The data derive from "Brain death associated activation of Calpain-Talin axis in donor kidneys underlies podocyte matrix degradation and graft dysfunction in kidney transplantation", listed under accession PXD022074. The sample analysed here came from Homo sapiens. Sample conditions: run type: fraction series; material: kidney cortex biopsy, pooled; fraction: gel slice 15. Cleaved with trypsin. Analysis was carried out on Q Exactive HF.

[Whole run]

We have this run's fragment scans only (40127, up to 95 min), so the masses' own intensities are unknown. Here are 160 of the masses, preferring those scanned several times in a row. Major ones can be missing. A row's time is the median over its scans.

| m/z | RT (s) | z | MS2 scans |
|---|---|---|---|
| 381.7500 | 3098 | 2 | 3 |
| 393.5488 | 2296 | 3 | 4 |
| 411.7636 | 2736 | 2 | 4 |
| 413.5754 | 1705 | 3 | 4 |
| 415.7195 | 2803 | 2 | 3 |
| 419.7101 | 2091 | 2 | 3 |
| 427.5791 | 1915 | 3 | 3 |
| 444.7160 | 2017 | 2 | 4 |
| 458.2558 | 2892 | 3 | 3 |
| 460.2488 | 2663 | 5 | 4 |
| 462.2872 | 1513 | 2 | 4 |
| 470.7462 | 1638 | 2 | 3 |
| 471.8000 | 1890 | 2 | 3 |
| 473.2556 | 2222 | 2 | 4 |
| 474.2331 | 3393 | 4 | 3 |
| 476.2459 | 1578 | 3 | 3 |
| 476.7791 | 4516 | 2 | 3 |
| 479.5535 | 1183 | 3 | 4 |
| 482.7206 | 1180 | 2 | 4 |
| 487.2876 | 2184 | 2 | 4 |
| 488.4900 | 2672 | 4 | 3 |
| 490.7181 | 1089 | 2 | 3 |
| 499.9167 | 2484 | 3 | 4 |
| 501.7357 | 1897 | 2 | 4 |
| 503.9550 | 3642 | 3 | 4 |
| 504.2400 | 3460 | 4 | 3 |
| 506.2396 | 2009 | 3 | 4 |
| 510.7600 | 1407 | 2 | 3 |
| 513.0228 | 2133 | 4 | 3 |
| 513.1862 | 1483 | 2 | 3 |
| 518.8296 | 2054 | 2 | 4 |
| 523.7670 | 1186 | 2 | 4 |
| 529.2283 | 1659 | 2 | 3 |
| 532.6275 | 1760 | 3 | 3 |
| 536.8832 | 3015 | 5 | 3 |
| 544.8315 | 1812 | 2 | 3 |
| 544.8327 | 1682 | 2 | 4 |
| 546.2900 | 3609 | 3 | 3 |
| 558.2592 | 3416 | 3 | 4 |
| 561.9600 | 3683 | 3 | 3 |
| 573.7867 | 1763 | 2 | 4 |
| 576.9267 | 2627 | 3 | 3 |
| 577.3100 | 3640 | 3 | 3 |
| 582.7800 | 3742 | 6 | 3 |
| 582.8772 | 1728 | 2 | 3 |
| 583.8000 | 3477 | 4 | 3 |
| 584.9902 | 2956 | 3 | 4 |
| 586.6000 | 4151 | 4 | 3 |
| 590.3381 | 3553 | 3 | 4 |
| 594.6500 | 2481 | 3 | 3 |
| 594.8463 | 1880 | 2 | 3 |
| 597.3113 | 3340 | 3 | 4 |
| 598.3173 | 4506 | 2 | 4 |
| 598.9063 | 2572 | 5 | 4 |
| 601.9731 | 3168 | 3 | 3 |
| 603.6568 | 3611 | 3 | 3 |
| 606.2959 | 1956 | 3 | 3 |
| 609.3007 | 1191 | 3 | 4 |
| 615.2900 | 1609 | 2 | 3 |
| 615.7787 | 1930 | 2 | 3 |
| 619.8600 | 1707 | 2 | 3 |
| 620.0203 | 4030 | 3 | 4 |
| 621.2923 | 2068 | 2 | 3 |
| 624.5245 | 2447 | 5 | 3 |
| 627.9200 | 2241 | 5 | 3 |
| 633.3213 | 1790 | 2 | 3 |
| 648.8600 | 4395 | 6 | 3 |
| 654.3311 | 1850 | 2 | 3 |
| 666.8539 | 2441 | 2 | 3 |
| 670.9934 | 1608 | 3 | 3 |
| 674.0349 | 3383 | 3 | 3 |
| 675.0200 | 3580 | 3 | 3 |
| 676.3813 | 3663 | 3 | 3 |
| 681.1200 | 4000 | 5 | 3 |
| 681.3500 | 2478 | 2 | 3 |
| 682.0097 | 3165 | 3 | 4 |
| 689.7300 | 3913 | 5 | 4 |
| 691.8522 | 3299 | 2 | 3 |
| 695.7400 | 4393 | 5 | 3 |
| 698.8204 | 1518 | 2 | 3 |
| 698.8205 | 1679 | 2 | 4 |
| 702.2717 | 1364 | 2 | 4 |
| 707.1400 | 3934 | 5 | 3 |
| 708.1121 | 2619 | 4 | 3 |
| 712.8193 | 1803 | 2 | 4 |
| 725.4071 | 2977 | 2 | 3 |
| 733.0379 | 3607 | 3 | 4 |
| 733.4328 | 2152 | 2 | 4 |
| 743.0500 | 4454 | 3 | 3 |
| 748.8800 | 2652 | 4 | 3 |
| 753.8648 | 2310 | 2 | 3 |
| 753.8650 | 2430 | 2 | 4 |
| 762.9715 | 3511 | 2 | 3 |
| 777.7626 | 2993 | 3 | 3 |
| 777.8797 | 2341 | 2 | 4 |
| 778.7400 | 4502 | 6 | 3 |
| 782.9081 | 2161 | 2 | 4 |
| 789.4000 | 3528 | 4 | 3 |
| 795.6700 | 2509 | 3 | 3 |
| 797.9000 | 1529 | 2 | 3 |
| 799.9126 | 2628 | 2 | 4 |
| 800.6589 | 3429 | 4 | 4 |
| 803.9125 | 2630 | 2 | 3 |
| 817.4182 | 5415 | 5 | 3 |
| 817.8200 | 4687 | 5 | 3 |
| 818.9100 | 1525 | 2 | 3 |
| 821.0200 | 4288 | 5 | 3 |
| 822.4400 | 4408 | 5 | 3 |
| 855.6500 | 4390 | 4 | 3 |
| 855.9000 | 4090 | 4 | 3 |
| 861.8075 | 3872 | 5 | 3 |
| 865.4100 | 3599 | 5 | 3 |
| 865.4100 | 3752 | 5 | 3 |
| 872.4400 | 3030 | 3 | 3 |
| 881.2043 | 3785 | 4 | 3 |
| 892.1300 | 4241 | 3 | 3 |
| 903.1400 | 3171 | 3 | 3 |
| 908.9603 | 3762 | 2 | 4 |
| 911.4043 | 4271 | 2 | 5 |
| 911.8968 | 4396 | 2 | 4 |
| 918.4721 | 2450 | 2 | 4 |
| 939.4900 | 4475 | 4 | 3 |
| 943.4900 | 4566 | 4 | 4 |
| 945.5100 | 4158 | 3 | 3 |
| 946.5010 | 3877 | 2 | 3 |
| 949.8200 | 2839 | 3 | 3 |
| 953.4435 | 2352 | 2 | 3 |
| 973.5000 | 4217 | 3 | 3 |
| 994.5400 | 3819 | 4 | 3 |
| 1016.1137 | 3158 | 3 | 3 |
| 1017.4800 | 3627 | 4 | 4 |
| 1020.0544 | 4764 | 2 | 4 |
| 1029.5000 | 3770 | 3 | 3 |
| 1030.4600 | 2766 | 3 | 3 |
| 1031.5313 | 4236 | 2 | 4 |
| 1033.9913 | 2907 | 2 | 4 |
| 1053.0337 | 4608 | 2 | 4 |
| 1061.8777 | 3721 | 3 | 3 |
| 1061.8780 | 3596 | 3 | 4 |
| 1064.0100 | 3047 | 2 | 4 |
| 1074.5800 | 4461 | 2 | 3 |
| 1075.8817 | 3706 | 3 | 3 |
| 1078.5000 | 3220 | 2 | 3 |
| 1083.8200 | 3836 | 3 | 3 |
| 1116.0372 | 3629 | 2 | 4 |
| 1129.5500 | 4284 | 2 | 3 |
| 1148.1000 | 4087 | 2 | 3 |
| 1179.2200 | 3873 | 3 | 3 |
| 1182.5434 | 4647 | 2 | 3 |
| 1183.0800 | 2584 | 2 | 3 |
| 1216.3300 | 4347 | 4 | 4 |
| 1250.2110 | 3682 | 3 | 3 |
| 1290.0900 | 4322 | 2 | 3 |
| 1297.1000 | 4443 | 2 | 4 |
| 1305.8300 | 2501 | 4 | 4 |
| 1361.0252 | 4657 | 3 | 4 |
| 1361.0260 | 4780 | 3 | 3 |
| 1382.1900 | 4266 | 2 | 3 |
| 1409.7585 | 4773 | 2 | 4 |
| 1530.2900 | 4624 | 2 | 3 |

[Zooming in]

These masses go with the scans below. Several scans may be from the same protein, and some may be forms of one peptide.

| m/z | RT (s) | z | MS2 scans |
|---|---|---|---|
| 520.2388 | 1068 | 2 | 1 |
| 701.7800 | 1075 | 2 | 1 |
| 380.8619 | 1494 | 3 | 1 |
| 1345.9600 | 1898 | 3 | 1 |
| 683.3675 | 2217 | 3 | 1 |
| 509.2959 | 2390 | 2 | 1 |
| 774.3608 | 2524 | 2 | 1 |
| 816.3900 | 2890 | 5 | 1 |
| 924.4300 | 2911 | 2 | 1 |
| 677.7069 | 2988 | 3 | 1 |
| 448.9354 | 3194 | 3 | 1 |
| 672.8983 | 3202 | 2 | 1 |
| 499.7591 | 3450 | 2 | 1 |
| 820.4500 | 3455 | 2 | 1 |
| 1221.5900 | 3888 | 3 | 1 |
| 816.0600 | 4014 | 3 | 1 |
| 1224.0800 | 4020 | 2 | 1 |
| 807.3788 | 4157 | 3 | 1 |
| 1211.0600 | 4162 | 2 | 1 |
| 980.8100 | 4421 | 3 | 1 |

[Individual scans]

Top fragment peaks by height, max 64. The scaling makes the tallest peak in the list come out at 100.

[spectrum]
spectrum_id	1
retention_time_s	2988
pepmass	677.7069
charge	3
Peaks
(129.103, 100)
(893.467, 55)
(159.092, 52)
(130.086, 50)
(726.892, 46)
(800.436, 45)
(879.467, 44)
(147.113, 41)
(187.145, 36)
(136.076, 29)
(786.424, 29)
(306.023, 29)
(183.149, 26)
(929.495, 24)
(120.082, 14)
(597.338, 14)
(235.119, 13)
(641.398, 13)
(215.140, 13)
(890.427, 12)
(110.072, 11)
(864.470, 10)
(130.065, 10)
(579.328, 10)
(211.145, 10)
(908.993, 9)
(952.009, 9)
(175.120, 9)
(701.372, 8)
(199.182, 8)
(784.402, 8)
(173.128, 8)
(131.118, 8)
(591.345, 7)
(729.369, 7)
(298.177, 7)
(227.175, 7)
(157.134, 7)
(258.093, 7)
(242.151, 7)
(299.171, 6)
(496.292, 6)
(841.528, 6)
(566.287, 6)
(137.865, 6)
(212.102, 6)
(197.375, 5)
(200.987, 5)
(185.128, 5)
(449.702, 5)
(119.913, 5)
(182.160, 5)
Annotation:
147.113,y1
579.328,y4
908.993,y14^2+
215.140,b2
726.892,b12^2+
800.436,b13^2+
893.467,b14^2+
129.103,y1-18
130.086,y1-17
298.177,b3-18
187.145,a2
120.082,imm(F)
159.092,imm(W)
Proposed peptide: TLTIELRRPENEFWVK
ID confidence: 0.80

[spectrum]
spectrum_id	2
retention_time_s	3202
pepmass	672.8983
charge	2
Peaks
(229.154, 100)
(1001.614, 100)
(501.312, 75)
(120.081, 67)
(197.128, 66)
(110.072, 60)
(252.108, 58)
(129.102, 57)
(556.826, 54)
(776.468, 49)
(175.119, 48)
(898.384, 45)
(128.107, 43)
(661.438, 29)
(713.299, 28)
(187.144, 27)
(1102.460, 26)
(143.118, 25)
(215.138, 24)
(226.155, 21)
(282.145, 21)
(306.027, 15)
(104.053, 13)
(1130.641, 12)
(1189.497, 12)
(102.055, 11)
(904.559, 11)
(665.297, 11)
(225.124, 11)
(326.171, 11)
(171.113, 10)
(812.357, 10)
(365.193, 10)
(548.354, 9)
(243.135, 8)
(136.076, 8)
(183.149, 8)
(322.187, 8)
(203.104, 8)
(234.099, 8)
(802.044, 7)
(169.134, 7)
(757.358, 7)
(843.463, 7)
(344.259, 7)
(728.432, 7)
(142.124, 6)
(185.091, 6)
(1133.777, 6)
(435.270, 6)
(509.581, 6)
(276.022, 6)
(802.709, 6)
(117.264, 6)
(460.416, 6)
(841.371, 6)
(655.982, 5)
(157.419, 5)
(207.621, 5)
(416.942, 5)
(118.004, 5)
Annotation:
175.119,y1
322.187,y2
435.270,y3
548.354,y4
661.438,y5
776.468,y6
904.559,y7
1001.614,y8
501.312,y8^2+
1130.641,y9
215.138,b2
556.826,y9-18^2+
197.128,b2-18
326.171,b3-18
187.144,a2
226.155,internal PK
102.055,imm(E)
120.081,imm(F)
Proposed peptide: LTEPKDLLIFR
ID confidence: 0.99
Likely also present: GGHINDAFMTEDERLTPL, 3+, precursor 672.66. Ions: y2 229.154, b3 252.108, b4 365.193, b7 665.297, y6 728.432

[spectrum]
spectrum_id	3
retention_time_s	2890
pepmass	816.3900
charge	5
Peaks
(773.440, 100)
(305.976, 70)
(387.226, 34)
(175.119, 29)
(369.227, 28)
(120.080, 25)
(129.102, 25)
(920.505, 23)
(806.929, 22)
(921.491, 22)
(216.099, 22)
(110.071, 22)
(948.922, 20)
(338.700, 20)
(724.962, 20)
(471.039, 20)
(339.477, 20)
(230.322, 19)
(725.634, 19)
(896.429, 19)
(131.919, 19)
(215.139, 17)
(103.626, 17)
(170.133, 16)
Annotation:
175.119,y1
369.227,y3
338.700,y6^2+
773.440,y7
387.226,y7^2+
920.505,y8
216.099,b2
110.071,imm(H)
120.080,imm(F)
Proposed peptide: TNENDPAKHGDQHEGQHYNISPQDLETVFPHGLPPR with an M+3 precursor
ID confidence: 0.40
Close rivals: TNEN[+0.9840]DPAKHGDQHEGQHYNISPQDLETVFPHGLPPR with an M+2 precursor, 0.05; TNENDPAKHGDQHEGQHYN[+0.9840]ISPQDLETVFPHGLPPR with an M+2 precursor, 0.05

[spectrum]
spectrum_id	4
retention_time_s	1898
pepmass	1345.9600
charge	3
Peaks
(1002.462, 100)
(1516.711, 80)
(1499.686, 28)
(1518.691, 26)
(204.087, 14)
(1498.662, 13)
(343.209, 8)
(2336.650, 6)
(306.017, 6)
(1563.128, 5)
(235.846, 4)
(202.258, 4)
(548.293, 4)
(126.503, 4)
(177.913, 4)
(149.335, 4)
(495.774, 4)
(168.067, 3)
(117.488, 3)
Annotation: none made
Proposed peptide: no reliable match

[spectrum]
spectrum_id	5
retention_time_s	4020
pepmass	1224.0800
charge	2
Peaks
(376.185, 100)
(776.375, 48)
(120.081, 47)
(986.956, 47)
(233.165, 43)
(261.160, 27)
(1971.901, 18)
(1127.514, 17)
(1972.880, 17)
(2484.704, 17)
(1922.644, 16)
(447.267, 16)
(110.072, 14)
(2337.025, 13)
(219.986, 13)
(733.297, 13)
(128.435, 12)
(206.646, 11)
Annotation:
776.375,y7
1127.514,y10
1971.901,y17
261.160,b2
376.185,b3
233.165,a2
120.081,imm(F)
Proposed peptide: FIDVPTLC[+57.0215]EMLSYTPSSSKDR with an M+1 precursor
ID confidence: 0.90

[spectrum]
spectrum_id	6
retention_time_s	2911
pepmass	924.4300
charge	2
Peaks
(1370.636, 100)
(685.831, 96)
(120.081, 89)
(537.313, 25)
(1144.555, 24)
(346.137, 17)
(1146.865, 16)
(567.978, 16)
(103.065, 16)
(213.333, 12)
Annotation:
537.313,y4
1144.555,y9
1370.636,y11
685.831,y11^2+
346.137,b3-18
120.081,imm(F)
Proposed peptide: ESFNPESYELDKSFR
ID confidence: 0.60

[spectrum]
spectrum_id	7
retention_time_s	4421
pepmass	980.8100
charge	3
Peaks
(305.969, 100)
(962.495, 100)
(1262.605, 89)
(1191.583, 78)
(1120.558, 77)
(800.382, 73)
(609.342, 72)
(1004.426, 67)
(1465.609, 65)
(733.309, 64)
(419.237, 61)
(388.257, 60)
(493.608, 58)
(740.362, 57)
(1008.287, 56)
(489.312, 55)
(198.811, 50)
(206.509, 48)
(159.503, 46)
Annotation:
1120.558,y12
1191.583,y13
1465.609,b12
733.309,b12^2+
1004.426,b8-18
Proposed peptide: EYDEETVRWADAVIAAGGDGTMLLAASK with an M+1 precursor
ID confidence: 0.60

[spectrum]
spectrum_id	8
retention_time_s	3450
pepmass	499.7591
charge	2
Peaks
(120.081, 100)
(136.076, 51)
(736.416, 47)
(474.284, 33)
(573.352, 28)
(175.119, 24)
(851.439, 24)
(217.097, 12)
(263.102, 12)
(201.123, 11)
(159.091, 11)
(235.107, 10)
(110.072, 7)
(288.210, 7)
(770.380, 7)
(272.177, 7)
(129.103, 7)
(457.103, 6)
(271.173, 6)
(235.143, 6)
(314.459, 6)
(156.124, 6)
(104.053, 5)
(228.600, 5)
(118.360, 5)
Annotation:
175.119,y1
474.284,y3
573.352,y4
736.416,y5
851.439,y6
263.102,b2
235.107,a2
120.081,imm(F)
136.076,imm(Y)
159.091,imm(W)
Proposed peptide: FDYVWLR
ID confidence: 0.99

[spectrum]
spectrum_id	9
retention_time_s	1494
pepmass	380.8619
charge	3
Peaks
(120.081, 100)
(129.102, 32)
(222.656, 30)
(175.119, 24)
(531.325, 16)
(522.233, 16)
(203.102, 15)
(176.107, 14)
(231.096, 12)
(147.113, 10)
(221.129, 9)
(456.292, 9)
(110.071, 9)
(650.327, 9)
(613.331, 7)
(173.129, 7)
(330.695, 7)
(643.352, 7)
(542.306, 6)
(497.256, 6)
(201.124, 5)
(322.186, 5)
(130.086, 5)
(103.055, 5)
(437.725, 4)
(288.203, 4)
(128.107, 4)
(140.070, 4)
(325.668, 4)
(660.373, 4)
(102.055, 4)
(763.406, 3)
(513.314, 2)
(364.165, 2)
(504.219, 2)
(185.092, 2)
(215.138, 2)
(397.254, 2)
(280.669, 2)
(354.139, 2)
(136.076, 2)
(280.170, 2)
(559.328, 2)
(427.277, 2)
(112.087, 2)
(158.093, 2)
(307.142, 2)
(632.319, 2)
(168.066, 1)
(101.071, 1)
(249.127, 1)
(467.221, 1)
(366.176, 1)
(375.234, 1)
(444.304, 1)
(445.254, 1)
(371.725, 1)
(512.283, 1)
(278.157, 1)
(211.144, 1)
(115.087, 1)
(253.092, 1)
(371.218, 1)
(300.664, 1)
Annotation:
147.113,y1
307.142,y2
364.165,y3
522.233,y5
650.327,y6
325.668,y6^2+
763.406,y7
497.256,y9^2+
249.127,b2
129.102,y1-18
130.086,y1-17
504.219,y5-18
632.319,y6-18
437.725,y8-18^2+
221.129,a2
102.055,imm(E)
120.081,imm(F)
Proposed peptide: FTELKGTGC[+57.0215]K
ID confidence: 0.99

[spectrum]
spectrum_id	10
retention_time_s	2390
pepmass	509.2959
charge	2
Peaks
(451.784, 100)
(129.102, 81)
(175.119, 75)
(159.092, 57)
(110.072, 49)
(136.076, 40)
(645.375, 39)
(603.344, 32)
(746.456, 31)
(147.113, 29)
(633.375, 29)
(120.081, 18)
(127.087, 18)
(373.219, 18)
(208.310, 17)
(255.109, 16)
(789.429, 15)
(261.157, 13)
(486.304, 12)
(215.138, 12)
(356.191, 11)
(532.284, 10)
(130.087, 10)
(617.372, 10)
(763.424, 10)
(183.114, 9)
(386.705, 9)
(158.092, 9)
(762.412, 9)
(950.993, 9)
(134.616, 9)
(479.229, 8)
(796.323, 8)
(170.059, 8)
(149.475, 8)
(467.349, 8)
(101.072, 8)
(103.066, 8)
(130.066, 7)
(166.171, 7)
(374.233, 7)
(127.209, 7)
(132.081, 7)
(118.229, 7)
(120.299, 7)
Annotation:
175.119,y1
373.219,y3
486.304,y4
633.375,y5
746.456,y6
451.784,y7^2+
532.284,b4
645.375,b5
158.092,y1-17
356.191,y3-17
255.109,b2-17
120.081,imm(F)
Proposed peptide: DRLFLPTR
ID confidence: 0.99

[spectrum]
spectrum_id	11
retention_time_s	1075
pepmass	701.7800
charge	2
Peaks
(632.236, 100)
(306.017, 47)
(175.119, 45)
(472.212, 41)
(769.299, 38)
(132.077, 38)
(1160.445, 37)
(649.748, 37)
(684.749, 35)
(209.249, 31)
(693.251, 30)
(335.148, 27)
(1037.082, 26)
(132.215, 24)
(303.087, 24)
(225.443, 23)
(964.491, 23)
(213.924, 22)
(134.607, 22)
Annotation:
175.119,y1
335.148,y2
472.212,y3
632.236,y4
769.299,y5
1160.445,y8
693.251,precursor-17^2+
Proposed peptide: NQNNYHC[+57.0215]HC[+57.0215]R
ID confidence: 0.99

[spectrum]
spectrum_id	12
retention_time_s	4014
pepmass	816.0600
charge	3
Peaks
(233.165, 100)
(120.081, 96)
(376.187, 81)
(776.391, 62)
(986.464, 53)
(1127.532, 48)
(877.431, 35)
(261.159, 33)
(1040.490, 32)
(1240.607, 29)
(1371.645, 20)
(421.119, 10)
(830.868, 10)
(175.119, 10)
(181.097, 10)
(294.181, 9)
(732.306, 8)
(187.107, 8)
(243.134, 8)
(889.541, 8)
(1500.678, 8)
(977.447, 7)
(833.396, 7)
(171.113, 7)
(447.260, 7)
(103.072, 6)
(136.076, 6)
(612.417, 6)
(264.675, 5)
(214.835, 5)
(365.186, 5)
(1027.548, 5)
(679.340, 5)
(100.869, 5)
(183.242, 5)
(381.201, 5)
Annotation:
175.119,y1
679.340,y6
776.391,y7
877.431,y8
1040.490,y9
1127.532,y10
1240.607,y11
1371.645,y12
1500.678,y13
830.868,y14^2+
986.464,y17^2+
261.159,b2
376.187,b3
977.447,y17-18^2+
233.165,a2
421.119,internal C[+57.0215]EM
732.306,internal PTLC[+57.0215]EM
120.081,imm(F)
136.076,imm(Y)
Proposed peptide: FIDVPTLC[+57.0215]EMLSYTPSSSKDR
ID confidence: 0.99

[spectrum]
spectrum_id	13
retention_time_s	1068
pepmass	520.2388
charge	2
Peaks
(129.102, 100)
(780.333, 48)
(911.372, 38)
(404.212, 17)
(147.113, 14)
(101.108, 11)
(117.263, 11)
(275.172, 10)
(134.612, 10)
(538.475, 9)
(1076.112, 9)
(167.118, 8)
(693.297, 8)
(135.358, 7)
Annotation:
147.113,y1
275.172,y3
404.212,y4
693.297,y7
780.333,y8
911.372,y9
129.102,y1-18
101.108,a1
Proposed peptide: KMSSSDEGAK
ID confidence: 0.99

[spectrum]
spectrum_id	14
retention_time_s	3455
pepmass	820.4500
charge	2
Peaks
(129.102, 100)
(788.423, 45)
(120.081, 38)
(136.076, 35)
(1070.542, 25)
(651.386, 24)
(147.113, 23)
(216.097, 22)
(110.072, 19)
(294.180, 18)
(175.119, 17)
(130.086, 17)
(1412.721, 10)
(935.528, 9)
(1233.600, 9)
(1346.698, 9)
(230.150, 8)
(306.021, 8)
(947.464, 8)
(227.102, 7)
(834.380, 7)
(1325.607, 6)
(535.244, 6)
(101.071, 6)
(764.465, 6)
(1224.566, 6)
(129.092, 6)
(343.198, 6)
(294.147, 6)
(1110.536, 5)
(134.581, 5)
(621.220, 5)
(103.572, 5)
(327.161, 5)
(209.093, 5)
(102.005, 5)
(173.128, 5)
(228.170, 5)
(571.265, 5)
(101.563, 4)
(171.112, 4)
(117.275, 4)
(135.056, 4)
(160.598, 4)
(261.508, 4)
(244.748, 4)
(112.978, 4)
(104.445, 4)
Annotation:
147.113,y1
294.180,y2
651.386,y5
764.465,y6
935.528,y8
1412.721,y12
228.170,b2
343.198,b3
1346.698,b12
129.102,y1-18
130.086,y1-17
120.081,imm(F)
Proposed peptide: VKDTFNGNLPFLFK
ID confidence: 0.99

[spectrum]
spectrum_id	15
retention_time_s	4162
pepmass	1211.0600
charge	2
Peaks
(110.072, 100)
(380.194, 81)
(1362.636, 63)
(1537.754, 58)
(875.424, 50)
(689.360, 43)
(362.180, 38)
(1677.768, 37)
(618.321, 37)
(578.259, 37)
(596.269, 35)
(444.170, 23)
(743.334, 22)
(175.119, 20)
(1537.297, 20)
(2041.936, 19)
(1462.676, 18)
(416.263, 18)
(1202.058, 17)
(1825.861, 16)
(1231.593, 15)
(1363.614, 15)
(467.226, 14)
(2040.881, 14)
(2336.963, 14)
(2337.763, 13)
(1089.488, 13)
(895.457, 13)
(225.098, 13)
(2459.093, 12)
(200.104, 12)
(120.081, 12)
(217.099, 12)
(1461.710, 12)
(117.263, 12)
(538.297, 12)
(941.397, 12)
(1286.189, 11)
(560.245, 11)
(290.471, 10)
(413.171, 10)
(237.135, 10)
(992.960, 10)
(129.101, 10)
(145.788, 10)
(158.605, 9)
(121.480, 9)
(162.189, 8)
Annotation:
175.119,y1
416.263,y3
618.321,y5
689.360,y6
875.424,y7
1231.593,y10
1362.636,y11
1461.710,y12
1677.768,y14
1089.488,y18^2+
380.194,b3
467.226,b4
596.269,b5
743.334,b6
362.180,b3-18
578.259,b5-18
941.397,b8-18
1202.058,precursor-17^2+
225.098,internal HS
110.072,imm(H)
120.081,imm(F)
Proposed peptide: ELHSEFSEVMNEIWASDQIR with an M+1 precursor
ID confidence: 0.90

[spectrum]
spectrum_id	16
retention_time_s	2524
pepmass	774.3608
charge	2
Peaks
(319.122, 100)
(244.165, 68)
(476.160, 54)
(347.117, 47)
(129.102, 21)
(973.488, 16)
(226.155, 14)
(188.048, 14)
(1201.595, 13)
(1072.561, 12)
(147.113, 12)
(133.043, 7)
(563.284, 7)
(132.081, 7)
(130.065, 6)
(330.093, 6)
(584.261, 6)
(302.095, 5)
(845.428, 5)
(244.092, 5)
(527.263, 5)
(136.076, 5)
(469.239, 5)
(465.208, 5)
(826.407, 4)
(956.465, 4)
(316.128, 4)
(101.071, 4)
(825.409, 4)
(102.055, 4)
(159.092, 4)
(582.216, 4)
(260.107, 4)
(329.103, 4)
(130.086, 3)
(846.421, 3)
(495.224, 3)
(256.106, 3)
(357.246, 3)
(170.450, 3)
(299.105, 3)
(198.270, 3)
Annotation:
147.113,y1
244.165,y2
357.246,y3
845.428,y8
973.488,y9
1072.561,y10
1201.595,y11
347.117,b2
476.160,b3
129.102,y1-18
130.086,y1-17
226.155,y2-18
956.465,y9-17
329.103,b2-18
133.043,a1
319.122,a2
244.092,internal QD
316.128,internal WE
101.071,imm(Q)
102.055,imm(E)
159.092,imm(W)
Proposed peptide: C[+57.0215]WEVQDSGQTIPK
ID confidence: 0.99

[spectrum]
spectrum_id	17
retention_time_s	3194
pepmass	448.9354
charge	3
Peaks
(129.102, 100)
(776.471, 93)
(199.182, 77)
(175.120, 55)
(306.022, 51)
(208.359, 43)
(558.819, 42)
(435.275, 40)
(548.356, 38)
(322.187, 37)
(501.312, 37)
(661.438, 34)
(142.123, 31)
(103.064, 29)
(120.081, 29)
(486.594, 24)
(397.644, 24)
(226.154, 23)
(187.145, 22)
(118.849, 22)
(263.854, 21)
The same neutral mass as scan 2, at another charge and at about the same time. The peaks in common include that scan's y1, y2, y3, y4, y5, y6 and y8^2+.
Annotation:
175.120,y1
322.187,y2
435.275,y3
548.356,y4
661.438,y5
776.471,y6
501.312,y8^2+
187.145,a2
226.154,internal PK
120.081,imm(F)
Proposed peptide: LTEPKDLLIFR
ID confidence: 0.99

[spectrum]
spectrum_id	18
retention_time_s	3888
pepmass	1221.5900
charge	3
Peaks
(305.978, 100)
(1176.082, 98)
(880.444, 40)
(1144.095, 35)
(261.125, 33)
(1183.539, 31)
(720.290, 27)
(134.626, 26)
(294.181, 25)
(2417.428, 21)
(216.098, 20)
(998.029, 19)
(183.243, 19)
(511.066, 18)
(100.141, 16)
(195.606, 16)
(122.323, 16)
Annotation:
880.444,y8
1176.082,y21^2+
216.098,b2
720.290,b6
1144.095,y21-64^2+
294.181,internal PPV
Proposed peptide: SQEDPYLSIYDPPVPDFTIM[+15.9949]KTEVPGSVTEYK with an M+1 precursor
ID confidence: 0.55

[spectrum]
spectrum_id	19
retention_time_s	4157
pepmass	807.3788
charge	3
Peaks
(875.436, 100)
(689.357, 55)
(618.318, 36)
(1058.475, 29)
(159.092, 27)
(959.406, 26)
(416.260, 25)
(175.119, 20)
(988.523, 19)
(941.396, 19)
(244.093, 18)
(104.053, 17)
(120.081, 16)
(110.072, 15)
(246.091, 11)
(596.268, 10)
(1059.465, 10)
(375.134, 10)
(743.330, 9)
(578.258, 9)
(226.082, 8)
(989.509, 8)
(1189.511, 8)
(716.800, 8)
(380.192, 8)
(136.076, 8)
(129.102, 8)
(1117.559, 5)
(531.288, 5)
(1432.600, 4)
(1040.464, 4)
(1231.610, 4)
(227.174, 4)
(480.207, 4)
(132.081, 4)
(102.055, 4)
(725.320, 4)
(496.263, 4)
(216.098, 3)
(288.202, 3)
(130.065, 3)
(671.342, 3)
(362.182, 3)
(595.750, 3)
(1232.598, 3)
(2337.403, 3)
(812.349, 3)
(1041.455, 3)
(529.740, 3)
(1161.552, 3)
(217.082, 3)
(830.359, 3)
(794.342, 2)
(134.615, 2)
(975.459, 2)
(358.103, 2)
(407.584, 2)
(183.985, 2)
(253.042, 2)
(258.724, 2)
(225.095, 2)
Annotation:
175.119,y1
288.202,y2
416.260,y3
531.288,y4
618.318,y5
689.357,y6
875.436,y7
988.523,y8
1117.559,y9
1231.610,y10
380.192,b3
596.268,b5
743.330,b6
830.359,b7
959.406,b8
480.207,b8^2+
1058.475,b9
529.740,b9^2+
1189.511,b10
1432.600,b12
716.800,b12^2+
671.342,y6-18
362.182,b3-18
578.258,b5-18
725.320,b6-18
812.349,b7-18
941.396,b8-18
1040.464,b9-18
102.055,a1
216.098,internal NE-28
217.082,internal SE
226.082,internal NE-18
244.093,internal NE
246.091,internal MN
375.134,internal MNE
104.053,imm(M)
110.072,imm(H)
120.081,imm(F)
159.092,imm(W)
Proposed peptide: ELHSEFSEVMNEIWASDQIR
ID confidence: 0.99

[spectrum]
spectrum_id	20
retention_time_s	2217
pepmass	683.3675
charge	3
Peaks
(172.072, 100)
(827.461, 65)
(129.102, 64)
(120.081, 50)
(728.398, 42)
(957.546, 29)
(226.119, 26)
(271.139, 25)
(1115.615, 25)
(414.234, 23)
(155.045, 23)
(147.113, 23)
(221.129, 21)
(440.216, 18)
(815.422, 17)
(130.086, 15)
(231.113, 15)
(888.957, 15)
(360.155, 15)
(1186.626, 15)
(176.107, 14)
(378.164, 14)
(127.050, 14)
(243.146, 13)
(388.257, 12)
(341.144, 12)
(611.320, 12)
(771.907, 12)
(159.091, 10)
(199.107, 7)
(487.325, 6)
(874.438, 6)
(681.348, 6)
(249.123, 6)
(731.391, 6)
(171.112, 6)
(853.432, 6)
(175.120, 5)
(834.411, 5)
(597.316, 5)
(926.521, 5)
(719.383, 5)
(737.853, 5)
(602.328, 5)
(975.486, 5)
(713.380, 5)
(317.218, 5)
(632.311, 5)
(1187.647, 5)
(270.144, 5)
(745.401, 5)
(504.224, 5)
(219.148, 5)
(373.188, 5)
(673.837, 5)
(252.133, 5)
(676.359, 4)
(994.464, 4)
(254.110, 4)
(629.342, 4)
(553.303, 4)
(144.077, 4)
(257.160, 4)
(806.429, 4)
Annotation:
147.113,y1
388.257,y3
487.325,y4
827.461,y7
414.234,y7^2+
926.521,y8
249.123,b2
378.164,b3
676.359,b6
994.464,b9
611.320,b11^2+
129.102,y1-18
130.086,y1-17
257.160,y2-18
713.380,y6-17
231.113,b2-18
360.155,b3-18
602.328,b5-17
221.129,a2
341.144,internal PQD
440.216,internal VPQD
120.081,imm(F)
Proposed peptide: FTELKGTGC[+57.0215]KVPQDVLQK
ID confidence: 0.99

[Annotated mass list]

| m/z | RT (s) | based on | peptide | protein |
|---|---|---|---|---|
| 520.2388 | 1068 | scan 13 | KMSSSDEGAK | NEU1 |
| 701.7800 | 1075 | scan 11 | NQNNYHC[+57.0215]HC[+57.0215]R | NEU1 |
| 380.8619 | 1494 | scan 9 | FTELKGTGC[+57.0215]K | SEPHS1 |
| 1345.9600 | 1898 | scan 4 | unlabelled | - |
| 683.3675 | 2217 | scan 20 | FTELKGTGC[+57.0215]KVPQDVLQK | SEPHS1 |
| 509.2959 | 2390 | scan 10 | DRLFLPTR | MPI |
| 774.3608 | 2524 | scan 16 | C[+57.0215]WEVQDSGQTIPK | RAE1 |
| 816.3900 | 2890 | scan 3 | TNENDPAKHGDQHEGQHYNISPQDLETVFPHGLPPR with an M+3 precursor (only a guess) | DAP3, if the peptide is right |
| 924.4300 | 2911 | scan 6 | ESFNPESYELDKSFR (uncertain) | SEPHS1, if the peptide is right |
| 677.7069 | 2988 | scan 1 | TLTIELRRPENEFWVK (uncertain) | TMLHE, if the peptide is right |
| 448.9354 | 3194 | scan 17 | LTEPKDLLIFR | MPI |
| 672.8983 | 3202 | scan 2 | LTEPKDLLIFR | MPI |
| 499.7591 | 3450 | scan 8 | FDYVWLR | TMLHE |
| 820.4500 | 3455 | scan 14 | VKDTFNGNLPFLFK | MPI |
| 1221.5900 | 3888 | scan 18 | SQEDPYLSIYDPPVPDFTIM[+15.9949]KTEVPGSVTEYK with an M+1 precursor (uncertain) | MPI, if the peptide is right |
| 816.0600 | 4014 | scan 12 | FIDVPTLC[+57.0215]EMLSYTPSSSKDR | MPI |
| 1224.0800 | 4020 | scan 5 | FIDVPTLC[+57.0215]EMLSYTPSSSKDR with an M+1 precursor | MPI |
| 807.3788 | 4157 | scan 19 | ELHSEFSEVMNEIWASDQIR | HADHA |
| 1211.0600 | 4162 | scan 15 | ELHSEFSEVMNEIWASDQIR with an M+1 precursor | HADHA |
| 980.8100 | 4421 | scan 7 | EYDEETVRWADAVIAAGGDGTMLLAASK with an M+1 precursor (uncertain) | NADK2, if the peptide is right |

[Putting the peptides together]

- Scans 2, 5, 10, 12, 14 and 17: 4 peptides of Mannose-6-phosphate isomerase (MPI, P34949). These scans cover residues 86-99, 302-328 and 408-418 of its 423 residues. Scan 18 may belong here too.
- Scans 9 and 20: 2 peptides of Selenide, water dikinase 1 (SEPHS1, P49903). These scans cover residues 23-40 of its 392 residues. Scan 6 may belong here too.
- Scans 11 and 13: 2 peptides of Sialidase-1 (NEU1, Q99519). These scans cover residues 98-107 and 281-290 of its 415 residues.